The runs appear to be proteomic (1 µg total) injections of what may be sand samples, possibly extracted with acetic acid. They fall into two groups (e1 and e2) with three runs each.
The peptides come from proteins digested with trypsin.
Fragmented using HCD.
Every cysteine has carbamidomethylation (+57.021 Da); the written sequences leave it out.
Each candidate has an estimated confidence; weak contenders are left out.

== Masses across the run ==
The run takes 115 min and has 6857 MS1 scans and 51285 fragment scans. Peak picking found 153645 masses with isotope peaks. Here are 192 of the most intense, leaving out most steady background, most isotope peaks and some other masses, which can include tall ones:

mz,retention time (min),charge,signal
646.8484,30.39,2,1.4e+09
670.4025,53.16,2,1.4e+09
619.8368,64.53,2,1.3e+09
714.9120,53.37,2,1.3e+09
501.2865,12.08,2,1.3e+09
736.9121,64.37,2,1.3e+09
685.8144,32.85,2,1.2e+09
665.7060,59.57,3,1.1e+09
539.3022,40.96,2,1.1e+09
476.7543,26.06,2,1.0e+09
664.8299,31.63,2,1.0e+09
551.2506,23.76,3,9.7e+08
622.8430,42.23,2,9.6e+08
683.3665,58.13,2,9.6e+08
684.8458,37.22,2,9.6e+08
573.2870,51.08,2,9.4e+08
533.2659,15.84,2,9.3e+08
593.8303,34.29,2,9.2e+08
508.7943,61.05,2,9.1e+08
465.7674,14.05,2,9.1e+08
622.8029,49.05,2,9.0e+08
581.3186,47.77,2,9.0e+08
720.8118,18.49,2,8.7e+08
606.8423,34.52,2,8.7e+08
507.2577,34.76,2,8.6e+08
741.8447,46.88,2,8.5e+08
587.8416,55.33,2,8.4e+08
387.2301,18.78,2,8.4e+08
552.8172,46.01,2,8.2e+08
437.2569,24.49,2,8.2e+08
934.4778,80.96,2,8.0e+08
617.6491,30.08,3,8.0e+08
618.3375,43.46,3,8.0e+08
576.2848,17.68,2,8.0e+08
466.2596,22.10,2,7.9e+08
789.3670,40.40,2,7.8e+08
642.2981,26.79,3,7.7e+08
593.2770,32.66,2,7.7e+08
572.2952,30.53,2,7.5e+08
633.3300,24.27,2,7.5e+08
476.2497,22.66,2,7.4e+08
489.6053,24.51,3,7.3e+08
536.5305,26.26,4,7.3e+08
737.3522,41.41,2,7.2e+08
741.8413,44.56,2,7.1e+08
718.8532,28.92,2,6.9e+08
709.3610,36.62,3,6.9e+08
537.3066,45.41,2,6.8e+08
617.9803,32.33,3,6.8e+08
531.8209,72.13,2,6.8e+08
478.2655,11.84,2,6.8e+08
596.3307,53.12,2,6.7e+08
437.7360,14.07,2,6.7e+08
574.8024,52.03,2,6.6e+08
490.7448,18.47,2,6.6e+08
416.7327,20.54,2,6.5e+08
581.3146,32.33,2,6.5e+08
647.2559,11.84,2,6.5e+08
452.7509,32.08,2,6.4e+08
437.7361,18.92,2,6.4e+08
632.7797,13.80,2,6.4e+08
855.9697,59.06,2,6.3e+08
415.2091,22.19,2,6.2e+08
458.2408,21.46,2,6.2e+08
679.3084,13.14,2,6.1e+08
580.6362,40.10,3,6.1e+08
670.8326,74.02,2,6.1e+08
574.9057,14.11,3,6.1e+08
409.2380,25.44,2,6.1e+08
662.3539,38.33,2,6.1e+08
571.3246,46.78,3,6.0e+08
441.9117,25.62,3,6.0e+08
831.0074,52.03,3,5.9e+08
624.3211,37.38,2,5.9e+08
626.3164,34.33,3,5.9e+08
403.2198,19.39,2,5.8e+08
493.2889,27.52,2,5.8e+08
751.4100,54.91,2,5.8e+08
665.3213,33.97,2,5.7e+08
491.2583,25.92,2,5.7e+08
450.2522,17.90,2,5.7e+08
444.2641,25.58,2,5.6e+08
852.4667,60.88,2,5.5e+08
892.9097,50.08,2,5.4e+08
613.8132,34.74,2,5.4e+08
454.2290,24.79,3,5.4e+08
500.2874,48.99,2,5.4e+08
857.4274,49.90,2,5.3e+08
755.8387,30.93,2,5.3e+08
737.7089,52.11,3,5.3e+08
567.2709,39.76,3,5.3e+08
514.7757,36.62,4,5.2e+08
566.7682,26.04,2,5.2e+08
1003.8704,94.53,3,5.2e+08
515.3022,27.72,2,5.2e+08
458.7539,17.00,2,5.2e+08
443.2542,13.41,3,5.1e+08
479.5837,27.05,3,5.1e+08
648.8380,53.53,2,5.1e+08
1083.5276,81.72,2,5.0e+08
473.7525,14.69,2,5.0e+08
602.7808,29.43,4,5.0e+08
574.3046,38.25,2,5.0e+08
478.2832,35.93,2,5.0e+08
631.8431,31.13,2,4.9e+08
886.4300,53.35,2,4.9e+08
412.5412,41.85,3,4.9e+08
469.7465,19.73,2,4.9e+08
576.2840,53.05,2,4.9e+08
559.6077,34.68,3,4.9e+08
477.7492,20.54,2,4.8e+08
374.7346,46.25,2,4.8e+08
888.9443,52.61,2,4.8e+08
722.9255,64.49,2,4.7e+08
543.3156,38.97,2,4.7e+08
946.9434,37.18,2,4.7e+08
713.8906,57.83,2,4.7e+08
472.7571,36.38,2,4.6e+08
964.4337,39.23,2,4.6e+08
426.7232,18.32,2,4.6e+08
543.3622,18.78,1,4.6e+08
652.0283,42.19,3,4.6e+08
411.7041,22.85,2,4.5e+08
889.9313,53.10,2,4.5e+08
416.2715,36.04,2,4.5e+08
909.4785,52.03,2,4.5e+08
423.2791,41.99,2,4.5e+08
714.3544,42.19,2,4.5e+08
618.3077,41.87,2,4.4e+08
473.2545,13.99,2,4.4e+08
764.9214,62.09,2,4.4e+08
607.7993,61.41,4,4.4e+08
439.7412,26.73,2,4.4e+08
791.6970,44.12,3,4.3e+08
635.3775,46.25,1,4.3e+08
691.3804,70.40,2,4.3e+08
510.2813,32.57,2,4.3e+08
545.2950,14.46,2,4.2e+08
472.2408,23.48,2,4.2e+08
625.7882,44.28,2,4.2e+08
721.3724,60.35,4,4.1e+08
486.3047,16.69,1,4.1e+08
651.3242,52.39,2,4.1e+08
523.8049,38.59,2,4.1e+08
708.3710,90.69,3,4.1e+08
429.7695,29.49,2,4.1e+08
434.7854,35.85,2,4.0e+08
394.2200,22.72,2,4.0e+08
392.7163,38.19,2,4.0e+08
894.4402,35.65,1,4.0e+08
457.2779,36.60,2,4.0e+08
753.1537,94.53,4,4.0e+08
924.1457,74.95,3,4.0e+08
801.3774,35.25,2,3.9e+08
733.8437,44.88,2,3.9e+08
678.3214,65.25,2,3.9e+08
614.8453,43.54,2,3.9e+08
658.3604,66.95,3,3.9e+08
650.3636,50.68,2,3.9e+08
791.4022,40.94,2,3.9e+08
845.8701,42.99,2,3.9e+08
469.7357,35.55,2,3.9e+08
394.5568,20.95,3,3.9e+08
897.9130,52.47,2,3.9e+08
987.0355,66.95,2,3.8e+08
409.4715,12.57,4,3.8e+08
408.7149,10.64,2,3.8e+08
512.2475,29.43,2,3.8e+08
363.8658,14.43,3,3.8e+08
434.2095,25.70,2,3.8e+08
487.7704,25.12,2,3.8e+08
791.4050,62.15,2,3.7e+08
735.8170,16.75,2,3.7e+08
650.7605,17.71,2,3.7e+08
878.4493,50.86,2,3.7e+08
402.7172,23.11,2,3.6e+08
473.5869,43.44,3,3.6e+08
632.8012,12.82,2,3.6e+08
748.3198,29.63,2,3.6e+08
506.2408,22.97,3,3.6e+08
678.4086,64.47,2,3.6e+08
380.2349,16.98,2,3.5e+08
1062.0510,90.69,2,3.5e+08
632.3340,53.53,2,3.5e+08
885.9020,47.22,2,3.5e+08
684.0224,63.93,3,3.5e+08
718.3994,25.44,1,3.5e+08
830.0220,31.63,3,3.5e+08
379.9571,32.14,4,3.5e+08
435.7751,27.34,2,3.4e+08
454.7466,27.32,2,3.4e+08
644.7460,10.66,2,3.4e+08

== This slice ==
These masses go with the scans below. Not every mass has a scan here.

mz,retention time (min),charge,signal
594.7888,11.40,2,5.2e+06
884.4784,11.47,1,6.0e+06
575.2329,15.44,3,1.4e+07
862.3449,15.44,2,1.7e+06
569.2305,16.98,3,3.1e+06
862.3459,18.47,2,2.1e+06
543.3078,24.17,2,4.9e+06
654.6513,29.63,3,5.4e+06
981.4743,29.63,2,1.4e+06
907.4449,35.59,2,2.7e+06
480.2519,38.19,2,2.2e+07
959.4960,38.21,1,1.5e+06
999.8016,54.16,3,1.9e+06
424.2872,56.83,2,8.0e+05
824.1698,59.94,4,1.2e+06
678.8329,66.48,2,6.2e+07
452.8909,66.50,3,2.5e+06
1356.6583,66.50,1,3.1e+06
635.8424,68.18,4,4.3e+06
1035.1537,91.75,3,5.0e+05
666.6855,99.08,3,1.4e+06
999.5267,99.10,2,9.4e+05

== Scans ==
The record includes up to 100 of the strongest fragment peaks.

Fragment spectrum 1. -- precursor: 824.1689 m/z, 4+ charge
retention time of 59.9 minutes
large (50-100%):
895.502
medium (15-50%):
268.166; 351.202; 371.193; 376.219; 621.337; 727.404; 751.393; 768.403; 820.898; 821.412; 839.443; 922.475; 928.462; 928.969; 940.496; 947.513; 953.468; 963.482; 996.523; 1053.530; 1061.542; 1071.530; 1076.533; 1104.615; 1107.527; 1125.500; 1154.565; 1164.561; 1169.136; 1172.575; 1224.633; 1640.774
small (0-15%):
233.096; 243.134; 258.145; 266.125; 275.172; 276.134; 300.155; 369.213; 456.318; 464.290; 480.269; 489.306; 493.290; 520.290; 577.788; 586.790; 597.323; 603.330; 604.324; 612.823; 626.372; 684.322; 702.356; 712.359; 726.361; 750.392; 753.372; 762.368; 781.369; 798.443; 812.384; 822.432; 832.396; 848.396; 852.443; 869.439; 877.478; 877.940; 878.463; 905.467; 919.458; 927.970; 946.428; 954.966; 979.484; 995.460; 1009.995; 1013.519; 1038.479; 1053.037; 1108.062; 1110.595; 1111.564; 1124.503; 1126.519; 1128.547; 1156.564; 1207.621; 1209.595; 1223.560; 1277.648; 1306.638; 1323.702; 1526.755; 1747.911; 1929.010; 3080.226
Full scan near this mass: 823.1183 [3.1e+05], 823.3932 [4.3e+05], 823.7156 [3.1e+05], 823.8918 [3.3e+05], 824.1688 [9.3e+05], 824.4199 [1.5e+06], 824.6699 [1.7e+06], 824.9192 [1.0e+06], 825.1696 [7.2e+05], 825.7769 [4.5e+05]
What it could be:
1. ELIHQFATMTPVATIDDSVNNTPATHITQK: 0.99
Peak identities: {"275.172": "y2", "376.219": "y3", "489.306": "y4", "626.372": "y5", "727.404": "y6", "798.443": "y7", "895.502": "y8", "1110.595": "y10", "1224.633": "y11", "612.823": "y11^2", "1323.702": "y12", "1640.774": "y15", "820.898": "y15^2", "927.970": "y17^2", "963.482": "y18^2", "1061.542": "y20^2", "243.134": "b2", "621.337": "b5", "768.403": "b6", "839.443": "b7", "940.496": "b8", "1071.530": "b9", "1172.575": "b10", "586.790": "b10^2", "258.145": "y2-17", "877.478": "y8-18", "878.463": "y8-17", "1207.621": "y11-17", "812.384": "y15-17^2", "919.458": "y17-17^2", "954.966": "y18-17^2", "1053.037": "y20-17^2", "603.330": "b5-18", "750.392": "b6-18", "922.475": "b8-18", "1053.530": "b9-18", "1154.565": "b10-18", "577.788": "b10-18^2", "233.096": "int TM", "266.125": "int HQ", "268.166": "int PVA", "276.134": "int QF", "369.213": "int TPVA", "520.290": "int PATHI", "597.323": "int PVATID"}
Likely also present: AVEALGCPVFLGGMAR (2+), giving b3 300.155, b4 371.193, y6 604.324, y7 751.393, y9 947.513, y11 1164.561, y12 1277.648

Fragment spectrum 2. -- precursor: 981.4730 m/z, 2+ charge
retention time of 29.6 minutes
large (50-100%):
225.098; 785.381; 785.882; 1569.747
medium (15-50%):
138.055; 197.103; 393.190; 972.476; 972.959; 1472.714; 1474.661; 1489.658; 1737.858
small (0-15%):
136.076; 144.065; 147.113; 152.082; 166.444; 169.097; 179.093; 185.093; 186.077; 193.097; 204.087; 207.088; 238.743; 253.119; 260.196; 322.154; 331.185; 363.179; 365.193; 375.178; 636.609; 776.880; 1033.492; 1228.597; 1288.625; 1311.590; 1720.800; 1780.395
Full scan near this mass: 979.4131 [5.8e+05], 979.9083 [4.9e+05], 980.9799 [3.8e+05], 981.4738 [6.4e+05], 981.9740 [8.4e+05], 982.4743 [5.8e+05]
What it could be:
1. HSPAPPFTTSNSSYNNIK: 0.99
Peak identities: {"147.113": "y1", "260.196": "y2", "1228.597": "y11", "1472.714": "y13", "1569.747": "y14", "785.381": "y14^2", "1737.858": "y16", "225.098": "b2", "322.154": "b3", "393.190": "b4", "1311.590": "b13", "1474.661": "b14", "776.880": "y14-17^2", "1720.800": "y16-17", "207.088": "b2-18", "375.178": "b4-18", "197.103": "a2", "365.193": "a4", "972.476": "prec-18^2", "972.959": "prec-17^2", "169.097": "int PA", "185.093": "int SP", "136.076": "Imm-Y", "785.882": "y14^2 isotope"}

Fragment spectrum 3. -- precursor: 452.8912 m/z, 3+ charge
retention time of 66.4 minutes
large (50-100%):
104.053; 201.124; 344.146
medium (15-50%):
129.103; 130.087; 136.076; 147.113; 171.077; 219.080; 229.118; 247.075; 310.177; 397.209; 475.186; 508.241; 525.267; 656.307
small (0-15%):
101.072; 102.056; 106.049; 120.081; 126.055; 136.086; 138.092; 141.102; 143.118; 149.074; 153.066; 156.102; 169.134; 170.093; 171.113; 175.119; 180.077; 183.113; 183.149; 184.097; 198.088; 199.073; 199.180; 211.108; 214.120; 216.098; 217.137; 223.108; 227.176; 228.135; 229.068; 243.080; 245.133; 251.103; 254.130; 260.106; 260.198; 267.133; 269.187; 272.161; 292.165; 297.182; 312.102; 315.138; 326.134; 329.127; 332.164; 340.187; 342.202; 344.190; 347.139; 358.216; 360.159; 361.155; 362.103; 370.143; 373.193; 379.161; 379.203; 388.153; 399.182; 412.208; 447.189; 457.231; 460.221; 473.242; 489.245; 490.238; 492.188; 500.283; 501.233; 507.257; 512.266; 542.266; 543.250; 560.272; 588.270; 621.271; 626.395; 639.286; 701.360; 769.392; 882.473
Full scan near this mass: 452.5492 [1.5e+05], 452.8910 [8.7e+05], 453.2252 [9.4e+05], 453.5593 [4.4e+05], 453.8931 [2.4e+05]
What it could be:
1. DLDMLLMQSYK: 0.99
Peak identities: {"147.113": "y1", "310.177": "y2", "397.209": "y3", "525.267": "y4", "656.307": "y5", "769.392": "y6", "882.473": "y7", "507.257": "y8^2", "229.118": "b2", "344.146": "b3", "475.186": "b4", "588.270": "b5", "701.360": "b6", "129.103": "y1-18", "130.087": "y1-17", "292.165": "y2-18", "508.241": "y4-17", "254.130": "y4-18^2", "639.286": "y5-17", "211.108": "b2-18", "326.134": "b3-18", "201.124": "a2", "447.189": "a4", "560.272": "a5", "198.088": "int QS-18", "199.180": "int LL-28", "216.098": "int QS", "217.137": "int ML-28", "219.080": "int DM-28", "223.108": "int SY-28", "227.176": "int LL", "245.133": "int ML", "247.075": "int DM", "251.103": "int SY", "260.106": "int MQ", "329.127": "int MQS-18", "347.139": "int MQS", "358.216": "int MLL", "360.159": "int LDM", "373.193": "int LMQ", "379.161": "int QSY", "460.221": "int LMQS", "473.242": "int LDML", "101.072": "Imm-Q", "104.053": "Imm-M", "136.076": "Imm-Y"}

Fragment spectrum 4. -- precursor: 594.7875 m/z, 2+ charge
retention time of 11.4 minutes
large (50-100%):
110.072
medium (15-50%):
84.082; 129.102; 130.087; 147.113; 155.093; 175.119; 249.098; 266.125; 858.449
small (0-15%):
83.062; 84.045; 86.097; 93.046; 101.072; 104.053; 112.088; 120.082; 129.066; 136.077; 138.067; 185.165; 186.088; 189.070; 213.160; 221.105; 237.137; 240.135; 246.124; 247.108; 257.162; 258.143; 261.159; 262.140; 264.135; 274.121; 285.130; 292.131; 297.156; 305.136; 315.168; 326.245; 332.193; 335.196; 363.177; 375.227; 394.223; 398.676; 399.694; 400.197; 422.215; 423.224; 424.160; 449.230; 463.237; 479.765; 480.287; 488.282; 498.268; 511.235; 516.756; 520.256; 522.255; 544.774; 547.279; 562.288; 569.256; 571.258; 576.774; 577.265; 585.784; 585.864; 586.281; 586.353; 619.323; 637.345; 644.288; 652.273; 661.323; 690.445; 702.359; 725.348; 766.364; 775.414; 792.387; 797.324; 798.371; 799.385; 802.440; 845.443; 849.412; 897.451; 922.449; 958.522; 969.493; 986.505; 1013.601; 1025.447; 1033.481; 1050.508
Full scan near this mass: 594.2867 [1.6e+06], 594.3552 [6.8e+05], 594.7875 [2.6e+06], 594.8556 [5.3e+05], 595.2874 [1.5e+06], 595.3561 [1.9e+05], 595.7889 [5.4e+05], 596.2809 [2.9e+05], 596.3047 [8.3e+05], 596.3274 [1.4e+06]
What it could be:
1. QYVHNGDLDK: 0.95
Peak identities: {"147.113": "y1", "262.140": "y2", "375.227": "y3", "547.279": "y5", "661.323": "y6", "798.371": "y7", "399.694": "y7^2", "897.451": "y8", "449.230": "y8^2", "292.131": "b2", "129.102": "y1-18", "130.087": "y1-17", "644.288": "y6-17", "522.255": "y9-17^2", "274.121": "b2-18", "511.235": "b4-17", "797.324": "b7-17", "398.676": "b7-18^2", "1025.447": "b9-17", "101.072": "a1", "264.135": "a2", "585.784": "prec-18^2", "586.281": "prec-17^2", "424.160": "int HNGD", "84.045": "Imm-Q-17", "84.082": "Imm-K-17", "86.097": "Imm-L/I", "110.072": "Imm-H", "136.077": "Imm-Y"}
Likely also present: VLIAHRPPER (2+), giving y1 175.119, b2 213.160, b3 326.245, y4 498.268, b6 690.445, b9 1013.601

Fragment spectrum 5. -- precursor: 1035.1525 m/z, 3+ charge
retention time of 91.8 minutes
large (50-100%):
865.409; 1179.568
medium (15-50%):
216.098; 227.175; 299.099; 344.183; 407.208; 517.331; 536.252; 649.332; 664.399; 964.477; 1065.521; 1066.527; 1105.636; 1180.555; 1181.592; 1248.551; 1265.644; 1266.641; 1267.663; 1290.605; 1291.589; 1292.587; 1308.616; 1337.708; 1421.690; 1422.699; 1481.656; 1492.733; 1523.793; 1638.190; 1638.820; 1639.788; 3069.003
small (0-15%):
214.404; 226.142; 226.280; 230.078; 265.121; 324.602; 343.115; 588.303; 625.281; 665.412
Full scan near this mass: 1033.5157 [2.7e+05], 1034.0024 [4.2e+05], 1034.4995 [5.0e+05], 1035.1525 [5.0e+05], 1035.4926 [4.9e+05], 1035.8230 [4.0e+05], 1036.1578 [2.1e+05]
What it could be:
1. LLMDSESTQNEYSLALENTVSELETMR: 0.90
Peak identities: {"407.208": "y3", "536.252": "y4", "649.332": "y5", "865.409": "y7", "964.477": "y8", "1065.521": "y9", "1179.568": "y10", "1308.616": "y11", "1421.690": "y12", "1492.733": "y13", "227.175": "b2", "1248.551": "b11", "1290.605": "y11-18", "1291.589": "y11-17", "216.098": "int NT", "344.183": "int LET", "1066.527": "y9 isotope", "1292.587": "y11-17 isotope", "1422.699": "y12 isotope"}

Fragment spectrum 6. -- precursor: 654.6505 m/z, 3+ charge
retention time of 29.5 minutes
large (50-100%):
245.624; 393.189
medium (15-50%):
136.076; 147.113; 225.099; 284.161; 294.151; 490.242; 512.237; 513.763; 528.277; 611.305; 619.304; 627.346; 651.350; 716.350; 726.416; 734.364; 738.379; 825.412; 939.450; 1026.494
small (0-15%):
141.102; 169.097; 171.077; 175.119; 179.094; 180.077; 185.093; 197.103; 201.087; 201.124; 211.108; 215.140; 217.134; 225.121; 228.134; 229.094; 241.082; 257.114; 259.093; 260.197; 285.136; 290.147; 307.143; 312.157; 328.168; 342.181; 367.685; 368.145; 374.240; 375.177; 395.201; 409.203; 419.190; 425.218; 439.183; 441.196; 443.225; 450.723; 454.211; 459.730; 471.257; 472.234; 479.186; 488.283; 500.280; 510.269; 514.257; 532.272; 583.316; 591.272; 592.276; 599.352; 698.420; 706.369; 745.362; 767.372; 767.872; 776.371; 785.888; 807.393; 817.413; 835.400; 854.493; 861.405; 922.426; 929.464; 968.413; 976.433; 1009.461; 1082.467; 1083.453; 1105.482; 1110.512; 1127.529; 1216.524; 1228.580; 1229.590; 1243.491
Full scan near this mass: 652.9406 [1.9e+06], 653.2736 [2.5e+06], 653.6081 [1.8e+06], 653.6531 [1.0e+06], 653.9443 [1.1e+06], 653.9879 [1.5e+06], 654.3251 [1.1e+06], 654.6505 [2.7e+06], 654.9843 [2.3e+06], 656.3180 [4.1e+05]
The same neutral mass as scan 2, in a different charge state and at about the same time. The peaks in common include scan 2's b2, b4, y1, y2 and y11.
What it could be:
1. HSPAPPFTTSNSSYNNIK: 0.99
Peak identities: {"147.113": "y1", "260.197": "y2", "374.240": "y3", "488.283": "y4", "651.350": "y5", "738.379": "y6", "825.412": "y7", "939.450": "y8", "1026.494": "y9", "1127.529": "y10", "1228.580": "y11", "225.099": "b2", "393.189": "b4", "490.242": "b5", "245.624": "b5^2", "294.151": "b6^2", "734.364": "b7", "367.685": "b7^2", "471.257": "y4-17", "807.393": "y7-18", "922.426": "y8-17", "1009.461": "y9-17", "1110.512": "y10-17", "776.371": "y14-18^2", "375.177": "b4-18", "472.234": "b5-18", "716.350": "b7-18", "409.203": "b8-18^2", "459.730": "b9-18^2", "197.103": "a2", "706.369": "a7", "141.102": "int PA-28", "169.097": "int PA", "185.093": "int SP", "228.134": "int NI", "229.094": "int NN", "342.181": "int PPF", "479.186": "int SYNN", "510.269": "int PAPPF", "136.076": "Imm-Y", "1229.590": "y11 isotope"}

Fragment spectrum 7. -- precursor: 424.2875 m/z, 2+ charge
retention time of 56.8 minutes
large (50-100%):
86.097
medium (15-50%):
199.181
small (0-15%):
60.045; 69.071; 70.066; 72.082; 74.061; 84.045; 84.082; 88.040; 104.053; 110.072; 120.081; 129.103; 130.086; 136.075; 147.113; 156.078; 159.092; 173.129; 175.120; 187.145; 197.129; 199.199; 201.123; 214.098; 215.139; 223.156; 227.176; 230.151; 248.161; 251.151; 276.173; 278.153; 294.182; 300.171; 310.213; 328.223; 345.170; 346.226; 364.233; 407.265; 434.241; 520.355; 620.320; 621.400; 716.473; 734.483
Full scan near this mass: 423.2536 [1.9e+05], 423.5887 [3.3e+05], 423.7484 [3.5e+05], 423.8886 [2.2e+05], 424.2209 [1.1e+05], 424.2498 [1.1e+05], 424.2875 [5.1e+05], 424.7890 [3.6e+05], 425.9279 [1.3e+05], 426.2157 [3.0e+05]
What it could be:
1. LLTLIFK: 0.95
Peak identities: {"147.113": "y1", "294.182": "y2", "407.265": "y3", "520.355": "y4", "621.400": "y5", "734.483": "y6", "227.176": "b2", "328.223": "b3", "129.103": "y1-18", "130.086": "y1-17", "276.173": "y2-18", "716.473": "y6-18", "310.213": "b3-18", "199.181": "a2", "187.145": "int LT-28", "197.129": "int LT-18", "215.139": "int LT", "74.061": "Imm-T", "84.082": "Imm-K-17", "86.097": "Imm-L/I", "120.081": "Imm-F"}

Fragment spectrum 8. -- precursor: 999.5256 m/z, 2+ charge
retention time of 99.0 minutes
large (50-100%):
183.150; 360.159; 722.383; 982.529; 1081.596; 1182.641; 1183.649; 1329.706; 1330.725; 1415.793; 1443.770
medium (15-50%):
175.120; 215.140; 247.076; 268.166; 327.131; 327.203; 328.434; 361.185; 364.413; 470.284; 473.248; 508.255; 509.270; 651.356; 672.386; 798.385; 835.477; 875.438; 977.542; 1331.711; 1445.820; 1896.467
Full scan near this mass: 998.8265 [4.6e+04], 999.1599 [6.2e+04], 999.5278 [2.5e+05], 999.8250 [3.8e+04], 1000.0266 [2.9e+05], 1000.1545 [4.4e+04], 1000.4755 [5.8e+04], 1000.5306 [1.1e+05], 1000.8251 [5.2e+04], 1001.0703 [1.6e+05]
What it could be:
1. EASGPINFTVFLTLFGER: 0.99
Peak identities: {"175.120": "y1", "361.185": "y3", "508.255": "y4", "722.383": "y6", "835.477": "y7", "982.529": "y8", "1081.596": "y9", "1182.641": "y10", "1329.706": "y11", "1443.770": "y12", "327.131": "b4-18", "798.385": "b8-18", "215.140": "int LT", "268.166": "int GPI", "1183.649": "y10 isotope"}

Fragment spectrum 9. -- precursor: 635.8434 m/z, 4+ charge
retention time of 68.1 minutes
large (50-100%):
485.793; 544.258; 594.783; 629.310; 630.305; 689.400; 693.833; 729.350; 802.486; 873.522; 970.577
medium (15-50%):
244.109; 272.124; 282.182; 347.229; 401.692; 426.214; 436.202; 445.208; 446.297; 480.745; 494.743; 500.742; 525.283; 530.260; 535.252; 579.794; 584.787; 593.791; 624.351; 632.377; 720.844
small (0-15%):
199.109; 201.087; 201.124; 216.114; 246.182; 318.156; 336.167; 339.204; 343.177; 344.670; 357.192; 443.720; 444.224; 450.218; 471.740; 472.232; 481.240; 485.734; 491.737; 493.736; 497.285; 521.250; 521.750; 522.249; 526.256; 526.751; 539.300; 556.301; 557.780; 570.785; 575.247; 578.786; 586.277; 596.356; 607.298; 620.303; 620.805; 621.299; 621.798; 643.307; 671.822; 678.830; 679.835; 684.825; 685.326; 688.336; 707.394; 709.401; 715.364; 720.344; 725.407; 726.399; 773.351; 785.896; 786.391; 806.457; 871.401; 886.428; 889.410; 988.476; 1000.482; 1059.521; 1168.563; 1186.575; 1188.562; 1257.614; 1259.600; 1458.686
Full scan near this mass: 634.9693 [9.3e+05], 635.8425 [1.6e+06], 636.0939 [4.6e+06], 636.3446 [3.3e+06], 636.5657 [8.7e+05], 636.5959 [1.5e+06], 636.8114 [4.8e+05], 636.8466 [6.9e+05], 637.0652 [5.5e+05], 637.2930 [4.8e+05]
What it could be:
1. TPHWNHLNSVAEALPALGWVTVK: 0.99
Peak identities: {"246.182": "y2", "347.229": "y3", "446.297": "y4", "632.377": "y5", "689.400": "y6", "802.486": "y7", "873.522": "y8", "970.577": "y9", "485.793": "y9^2", "199.109": "b2", "336.167": "b3", "522.249": "b4", "773.351": "b6", "886.428": "b7", "443.720": "b7^2", "1000.482": "b8", "500.742": "b8^2", "544.258": "b9^2", "1186.575": "b10", "593.791": "b10^2", "1257.614": "b11", "629.310": "b11^2", "693.833": "b12^2", "729.350": "b13^2", "785.896": "b14^2", "318.156": "b3-18", "491.737": "b8-18^2", "535.252": "b9-18^2", "1168.563": "b10-18", "584.787": "b10-18^2", "620.303": "b11-18^2", "620.805": "b11-17^2", "684.825": "b12-18^2", "685.326": "b12-17^2", "720.344": "b13-18^2", "720.844": "b13-17^2", "201.087": "int AE", "201.124": "int VT", "216.114": "int GW-28", "244.109": "int GW", "272.124": "int AEA", "282.182": "int ALP", "339.204": "int PALG", "343.177": "int GWV", "357.192": "int LGW", "444.224": "int GWVT", "525.283": "int PALGW", "575.247": "int HWNH", "624.351": "int PALGWV", "786.391": "b14^2 isotope"}

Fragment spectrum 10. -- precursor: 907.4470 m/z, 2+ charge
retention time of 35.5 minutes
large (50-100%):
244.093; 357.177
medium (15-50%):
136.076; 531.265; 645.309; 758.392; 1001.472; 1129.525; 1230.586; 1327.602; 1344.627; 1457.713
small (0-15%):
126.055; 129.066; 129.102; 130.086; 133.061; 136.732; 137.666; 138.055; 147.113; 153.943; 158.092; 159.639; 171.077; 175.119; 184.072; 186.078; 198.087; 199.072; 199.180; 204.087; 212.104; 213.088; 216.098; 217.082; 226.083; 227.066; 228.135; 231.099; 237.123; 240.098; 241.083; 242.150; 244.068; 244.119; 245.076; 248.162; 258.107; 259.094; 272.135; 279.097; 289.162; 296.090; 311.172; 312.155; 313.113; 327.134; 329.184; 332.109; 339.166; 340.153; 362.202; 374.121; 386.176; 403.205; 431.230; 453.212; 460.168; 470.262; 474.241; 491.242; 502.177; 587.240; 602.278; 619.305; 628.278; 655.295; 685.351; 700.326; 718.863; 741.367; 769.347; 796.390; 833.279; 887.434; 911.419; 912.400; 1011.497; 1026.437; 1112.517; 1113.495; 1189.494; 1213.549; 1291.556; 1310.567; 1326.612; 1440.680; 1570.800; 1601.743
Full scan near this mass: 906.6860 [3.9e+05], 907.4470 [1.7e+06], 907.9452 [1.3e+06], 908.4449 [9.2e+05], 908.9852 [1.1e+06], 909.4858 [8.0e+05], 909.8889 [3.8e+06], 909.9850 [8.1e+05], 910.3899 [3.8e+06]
What it could be:
1. DQLLNTQNELNGANNR: 0.99
Peak identities: {"175.119": "y1", "289.162": "y2", "403.205": "y3", "474.241": "y4", "531.265": "y5", "645.309": "y6", "758.392": "y7", "887.434": "y8", "1001.472": "y9", "1230.586": "y11", "1344.627": "y12", "1457.713": "y13", "1570.800": "y14", "244.093": "b2", "357.177": "b3", "470.262": "b4", "685.351": "b6", "158.092": "y1-17", "272.135": "y2-17", "386.176": "y3-17", "628.278": "y6-17", "741.367": "y7-17", "1112.517": "y10-17", "1213.549": "y11-17", "1326.612": "y12-18", "1327.602": "y12-17", "1440.680": "y13-17", "226.083": "b2-18", "227.066": "b2-17", "339.166": "b3-18", "340.153": "b3-17", "796.390": "b7-17", "216.098": "a2", "329.184": "a3", "129.066": "int GA", "228.135": "int LN", "242.150": "int QL"}

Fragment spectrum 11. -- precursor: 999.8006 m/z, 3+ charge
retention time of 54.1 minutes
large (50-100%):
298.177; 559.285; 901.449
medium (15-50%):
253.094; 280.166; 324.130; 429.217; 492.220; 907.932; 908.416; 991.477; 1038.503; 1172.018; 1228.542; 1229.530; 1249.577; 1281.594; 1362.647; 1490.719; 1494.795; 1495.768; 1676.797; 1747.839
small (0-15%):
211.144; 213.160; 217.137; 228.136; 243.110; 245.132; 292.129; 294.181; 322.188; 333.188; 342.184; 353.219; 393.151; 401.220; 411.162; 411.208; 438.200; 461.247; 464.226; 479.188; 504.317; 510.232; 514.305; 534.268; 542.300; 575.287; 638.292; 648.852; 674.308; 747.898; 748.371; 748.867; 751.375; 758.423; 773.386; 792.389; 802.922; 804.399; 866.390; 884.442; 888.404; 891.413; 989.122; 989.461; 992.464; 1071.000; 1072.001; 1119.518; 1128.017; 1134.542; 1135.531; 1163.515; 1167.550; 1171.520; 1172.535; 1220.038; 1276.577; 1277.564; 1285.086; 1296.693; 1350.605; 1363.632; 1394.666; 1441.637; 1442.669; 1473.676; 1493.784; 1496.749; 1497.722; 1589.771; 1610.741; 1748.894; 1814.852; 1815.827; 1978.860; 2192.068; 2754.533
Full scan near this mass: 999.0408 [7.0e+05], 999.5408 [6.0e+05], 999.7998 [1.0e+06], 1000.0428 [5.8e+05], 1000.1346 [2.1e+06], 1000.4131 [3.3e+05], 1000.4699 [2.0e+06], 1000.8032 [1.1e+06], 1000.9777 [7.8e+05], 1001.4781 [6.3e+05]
What it could be:
1. SPIMINSNYYGFDTLNEHPTQNQASR: 0.99
Peak identities: {"333.188": "y3", "461.247": "y4", "575.287": "y5", "804.399": "y7", "901.449": "y8", "1038.503": "y9", "1167.550": "y10", "1281.594": "y11", "1394.666": "y12", "748.371": "y13^2", "1610.741": "y14", "1814.852": "y16", "907.932": "y16^2", "989.461": "y17^2", "1071.000": "y18^2", "1128.017": "y19^2", "1171.520": "y20^2", "1228.542": "y21^2", "1285.086": "y22^2", "1350.605": "y23^2", "298.177": "b3", "429.217": "b4", "542.300": "b5", "1119.518": "y19-17^2", "1220.038": "y21-17^2", "1276.577": "y22-17^2", "280.166": "b3-18", "411.208": "b4-18", "401.220": "a4", "514.305": "a5", "342.184": "int PIM", "464.226": "int HPTQ", "479.188": "int NSNY", "748.867": "y13^2 isotope", "1172.018": "y20^2 isotope"}

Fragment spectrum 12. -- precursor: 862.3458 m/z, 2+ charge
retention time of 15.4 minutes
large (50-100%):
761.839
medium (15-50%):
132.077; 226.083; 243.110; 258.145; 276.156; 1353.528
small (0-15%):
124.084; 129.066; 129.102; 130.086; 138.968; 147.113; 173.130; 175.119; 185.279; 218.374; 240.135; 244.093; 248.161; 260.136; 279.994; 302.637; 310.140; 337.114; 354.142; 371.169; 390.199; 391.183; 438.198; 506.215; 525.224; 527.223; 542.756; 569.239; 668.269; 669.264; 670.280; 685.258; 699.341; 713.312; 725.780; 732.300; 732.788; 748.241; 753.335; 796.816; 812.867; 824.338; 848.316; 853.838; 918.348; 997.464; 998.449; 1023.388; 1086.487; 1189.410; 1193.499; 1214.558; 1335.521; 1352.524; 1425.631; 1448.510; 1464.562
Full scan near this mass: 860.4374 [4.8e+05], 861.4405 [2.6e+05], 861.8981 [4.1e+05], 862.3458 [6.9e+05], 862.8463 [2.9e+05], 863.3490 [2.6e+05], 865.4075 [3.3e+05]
What it could be:
1. NQQCGLCGHYDN[Deamidated]EK: 0.99
Peak identities: {"147.113": "y1", "276.156": "y2", "391.183": "y3", "506.215": "y4", "669.264": "y5", "1023.388": "y8", "1193.499": "y10", "1353.528": "y11", "243.110": "b2", "371.169": "b3", "918.348": "b8", "1448.510": "b12", "129.102": "y1-18", "130.086": "y1-17", "258.145": "y2-18", "1335.521": "y11-18", "668.269": "y11-18^2", "1464.562": "y12-17", "732.300": "y12-18^2", "732.788": "y12-17^2", "796.816": "y13-17^2", "226.083": "b2-17", "354.142": "b3-17", "853.838": "prec-17^2"}

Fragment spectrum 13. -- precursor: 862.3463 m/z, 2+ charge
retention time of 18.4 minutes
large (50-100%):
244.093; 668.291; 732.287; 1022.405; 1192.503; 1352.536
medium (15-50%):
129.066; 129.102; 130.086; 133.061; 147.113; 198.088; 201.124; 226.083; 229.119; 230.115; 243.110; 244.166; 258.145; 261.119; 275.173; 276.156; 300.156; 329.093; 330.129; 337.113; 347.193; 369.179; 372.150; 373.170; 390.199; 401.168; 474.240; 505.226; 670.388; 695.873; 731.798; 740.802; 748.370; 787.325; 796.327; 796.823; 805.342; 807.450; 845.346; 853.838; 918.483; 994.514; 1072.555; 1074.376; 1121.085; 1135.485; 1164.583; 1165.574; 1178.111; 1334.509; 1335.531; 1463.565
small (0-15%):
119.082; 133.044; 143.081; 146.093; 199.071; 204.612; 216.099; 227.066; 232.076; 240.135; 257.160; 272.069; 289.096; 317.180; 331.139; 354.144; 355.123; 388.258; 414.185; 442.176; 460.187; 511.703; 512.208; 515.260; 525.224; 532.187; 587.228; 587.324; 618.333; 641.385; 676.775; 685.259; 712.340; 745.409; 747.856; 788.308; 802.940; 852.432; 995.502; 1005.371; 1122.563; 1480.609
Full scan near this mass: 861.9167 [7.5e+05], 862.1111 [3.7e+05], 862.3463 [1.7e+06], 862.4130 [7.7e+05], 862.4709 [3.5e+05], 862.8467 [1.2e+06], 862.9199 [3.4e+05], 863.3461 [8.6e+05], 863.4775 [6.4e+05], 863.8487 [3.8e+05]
What it could be:
1. N[Deamidated]QQCGLCGHYDNEK: 0.60
2. NQ[Deamidated]QCGLCGHYDNEK: 0.35
Peak identities for the first candidate: {"147.113": "y1", "276.156": "y2", "390.199": "y3", "505.226": "y4", "668.291": "y5", "805.342": "y6", "1022.405": "y8", "511.703": "y8^2", "1135.485": "y9", "1192.503": "y10", "1352.536": "y11", "676.775": "y11^2", "1480.609": "y12", "740.802": "y12^2", "244.093": "b2", "372.150": "b3", "532.187": "b4", "129.102": "y1-18", "130.086": "y1-17", "258.145": "y2-18", "373.170": "y3-17", "845.346": "y7-17", "1005.371": "y8-17", "1463.565": "y12-17", "731.798": "y12-18^2", "732.287": "y12-17^2", "796.327": "y13-17^2", "226.083": "b2-18", "227.066": "b2-17", "354.144": "b3-18", "355.123": "b3-17", "685.259": "b6-17", "216.099": "a2", "853.838": "prec-17^2", "289.096": "int QC", "133.044": "Imm-C(cam)", "796.823": "y13-17^2 isotope"}

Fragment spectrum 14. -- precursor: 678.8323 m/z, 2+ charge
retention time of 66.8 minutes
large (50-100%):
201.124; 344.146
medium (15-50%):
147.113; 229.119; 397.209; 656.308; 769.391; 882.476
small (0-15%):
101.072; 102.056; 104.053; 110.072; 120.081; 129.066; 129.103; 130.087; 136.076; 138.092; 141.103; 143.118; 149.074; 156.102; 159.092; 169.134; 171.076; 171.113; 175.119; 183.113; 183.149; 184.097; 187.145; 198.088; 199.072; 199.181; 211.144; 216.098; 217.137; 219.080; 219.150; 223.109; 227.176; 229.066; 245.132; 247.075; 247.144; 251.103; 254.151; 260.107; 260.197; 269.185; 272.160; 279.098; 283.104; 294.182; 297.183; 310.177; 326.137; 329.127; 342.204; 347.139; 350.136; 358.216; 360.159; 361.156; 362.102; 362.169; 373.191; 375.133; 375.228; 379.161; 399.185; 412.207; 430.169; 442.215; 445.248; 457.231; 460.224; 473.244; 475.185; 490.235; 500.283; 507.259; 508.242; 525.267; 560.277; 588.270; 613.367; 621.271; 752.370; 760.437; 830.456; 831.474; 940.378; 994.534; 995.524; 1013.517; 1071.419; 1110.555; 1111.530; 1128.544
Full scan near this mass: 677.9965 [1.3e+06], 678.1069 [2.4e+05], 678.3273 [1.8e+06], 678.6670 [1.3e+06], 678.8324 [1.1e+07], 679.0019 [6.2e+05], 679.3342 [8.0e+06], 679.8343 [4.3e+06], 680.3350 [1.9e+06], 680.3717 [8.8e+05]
Same neutral mass as scan 3, in a different charge state and at about the same time. The peaks in common include that scan's y1, y2, y3, y4, y5, y6, y7 and y8^2.
What it could be:
1. DLDMLLMQSYK: 0.99
Peak identities: {"147.113": "y1", "310.177": "y2", "397.209": "y3", "525.267": "y4", "656.308": "y5", "769.391": "y6", "882.476": "y7", "1013.517": "y8", "507.259": "y8^2", "1128.544": "y9", "229.119": "b2", "344.146": "b3", "475.185": "b4", "588.270": "b5", "129.103": "y1-18", "130.087": "y1-17", "508.242": "y4-17", "752.370": "y6-17", "326.137": "b3-18", "201.124": "a2", "560.277": "a5", "198.088": "int QS-18", "199.181": "int LL-28", "216.098": "int QS", "217.137": "int ML-28", "219.080": "int DM-28", "223.109": "int SY-28", "227.176": "int LL", "245.132": "int ML", "247.075": "int DM", "251.103": "int SY", "260.107": "int MQ", "329.127": "int MQS-18", "347.139": "int MQS", "358.216": "int MLL", "360.159": "int LDM", "373.191": "int LMQ", "379.161": "int QSY", "460.224": "int LMQS", "473.244": "int LDML", "101.072": "Imm-Q", "104.053": "Imm-M", "136.076": "Imm-Y"}

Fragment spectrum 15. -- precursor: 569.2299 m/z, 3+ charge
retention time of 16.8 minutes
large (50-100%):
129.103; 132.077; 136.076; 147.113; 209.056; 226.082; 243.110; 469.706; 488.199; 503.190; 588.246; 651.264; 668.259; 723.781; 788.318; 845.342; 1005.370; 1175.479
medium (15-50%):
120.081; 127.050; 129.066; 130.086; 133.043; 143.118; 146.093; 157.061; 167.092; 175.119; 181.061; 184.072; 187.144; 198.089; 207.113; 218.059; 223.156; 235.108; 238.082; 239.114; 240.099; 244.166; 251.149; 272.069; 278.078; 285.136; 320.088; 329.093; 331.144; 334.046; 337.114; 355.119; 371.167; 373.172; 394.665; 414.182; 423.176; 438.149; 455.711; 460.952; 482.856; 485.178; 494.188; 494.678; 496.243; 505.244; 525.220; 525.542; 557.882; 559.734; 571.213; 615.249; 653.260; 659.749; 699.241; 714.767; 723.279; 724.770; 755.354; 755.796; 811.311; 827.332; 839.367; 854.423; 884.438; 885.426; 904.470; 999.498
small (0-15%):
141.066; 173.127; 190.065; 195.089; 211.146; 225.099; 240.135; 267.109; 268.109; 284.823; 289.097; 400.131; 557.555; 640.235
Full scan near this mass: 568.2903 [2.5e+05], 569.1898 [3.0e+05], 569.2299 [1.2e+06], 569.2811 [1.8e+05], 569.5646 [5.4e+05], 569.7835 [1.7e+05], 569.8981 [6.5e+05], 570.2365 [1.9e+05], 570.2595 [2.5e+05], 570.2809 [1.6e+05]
Against scan 12, this peptide measures about 18.01 Da lighter. The peaks in common include scan 12's b2, b3 and y1. Moved by the same mass: scan 12's y3 to 373.172, y4 to 488.199, y5 to 651.264, y8 to 1005.370, y10 to 1175.479.
What it could be:
1. NQQCGLCGHYDN[Ammonia-loss]EK: 0.75
Peak identities: {"147.113": "y1", "373.172": "y3", "488.199": "y4", "651.264": "y5", "788.318": "y6", "394.665": "y6^2", "845.342": "y7", "423.176": "y7^2", "1005.370": "y8", "503.190": "y8^2", "559.734": "y9^2", "1175.479": "y10", "588.246": "y10^2", "668.259": "y11^2", "243.110": "b2", "371.167": "b3", "129.103": "y1-18", "130.086": "y1-17", "827.332": "y7-18", "494.188": "y8-18^2", "494.678": "y8-17^2", "659.749": "y11-17^2", "723.279": "y12-18^2", "723.781": "y12-17^2", "225.099": "b2-18", "226.082": "b2-17", "167.092": "int GH-28", "190.065": "int CG-28", "195.089": "int GH", "218.059": "int CG", "289.097": "int QC", "331.144": "int CGL", "355.119": "int CGH", "133.043": "Imm-C(cam)", "136.076": "Imm-Y"}

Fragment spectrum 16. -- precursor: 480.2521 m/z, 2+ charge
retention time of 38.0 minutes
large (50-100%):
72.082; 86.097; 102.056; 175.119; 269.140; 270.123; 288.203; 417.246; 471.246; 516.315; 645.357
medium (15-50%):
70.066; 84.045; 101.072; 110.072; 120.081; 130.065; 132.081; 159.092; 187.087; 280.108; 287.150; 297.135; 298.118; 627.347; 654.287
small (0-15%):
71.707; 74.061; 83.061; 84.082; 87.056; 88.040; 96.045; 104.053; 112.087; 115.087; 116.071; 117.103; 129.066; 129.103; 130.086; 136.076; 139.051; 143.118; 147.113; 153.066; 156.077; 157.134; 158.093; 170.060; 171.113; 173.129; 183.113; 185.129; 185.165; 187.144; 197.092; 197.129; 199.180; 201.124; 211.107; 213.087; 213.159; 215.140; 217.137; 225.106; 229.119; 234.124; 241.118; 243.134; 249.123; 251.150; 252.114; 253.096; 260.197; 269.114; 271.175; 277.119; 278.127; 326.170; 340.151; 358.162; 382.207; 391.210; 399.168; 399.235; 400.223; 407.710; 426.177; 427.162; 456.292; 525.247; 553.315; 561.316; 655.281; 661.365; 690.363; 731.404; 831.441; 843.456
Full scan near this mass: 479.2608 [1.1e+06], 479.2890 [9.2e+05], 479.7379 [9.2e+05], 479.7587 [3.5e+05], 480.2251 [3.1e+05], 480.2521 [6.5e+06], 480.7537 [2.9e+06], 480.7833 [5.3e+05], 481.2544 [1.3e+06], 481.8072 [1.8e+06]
What it could be:
1. GAWEQQIK: 0.95
Peak identities: {"147.113": "y1", "260.197": "y2", "516.315": "y4", "645.357": "y5", "831.441": "y6", "129.066": "b2", "129.103": "y1-18", "130.086": "y1-17", "627.347": "y5-18", "407.710": "y6-17^2", "297.135": "b3-18", "426.177": "b4-18", "101.072": "a2", "287.150": "a3", "471.246": "prec-18^2", "84.045": "Imm-E-18", "84.082": "Imm-K-17", "86.097": "Imm-L/I", "102.056": "Imm-E", "159.092": "Imm-W"}

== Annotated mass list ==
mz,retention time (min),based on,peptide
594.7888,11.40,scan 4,QYVHNGDLDK
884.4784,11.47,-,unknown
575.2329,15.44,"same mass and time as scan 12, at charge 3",NQQCGLCGHYDN[Deamidated]EK
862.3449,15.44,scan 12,NQQCGLCGHYDN[Deamidated]EK
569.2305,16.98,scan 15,NQQCGLCGHYDN[Ammonia-loss]EK (uncertain)
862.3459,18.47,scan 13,N[Deamidated]QQCGLCGHYDNEK (site uncertain)
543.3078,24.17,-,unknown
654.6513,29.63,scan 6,HSPAPPFTTSNSSYNNIK
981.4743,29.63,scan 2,HSPAPPFTTSNSSYNNIK
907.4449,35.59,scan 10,DQLLNTQNELNGANNR
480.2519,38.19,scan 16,GAWEQQIK
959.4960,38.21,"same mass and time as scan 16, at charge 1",GAWEQQIK
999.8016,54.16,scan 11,SPIMINSNYYGFDTLNEHPTQNQASR
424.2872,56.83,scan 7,LLTLIFK
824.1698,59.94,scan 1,ELIHQFATMTPVATIDDSVNNTPATHITQK
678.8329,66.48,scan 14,DLDMLLMQSYK
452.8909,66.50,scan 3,DLDMLLMQSYK
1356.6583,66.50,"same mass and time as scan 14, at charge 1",DLDMLLMQSYK
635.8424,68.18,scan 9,TPHWNHLNSVAEALPALGWVTVK
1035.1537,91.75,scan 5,LLMDSESTQNEYSLALENTVSELETMR
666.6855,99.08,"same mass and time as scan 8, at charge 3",EASGPINFTVFLTLFGER
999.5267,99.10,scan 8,EASGPINFTVFLTLFGER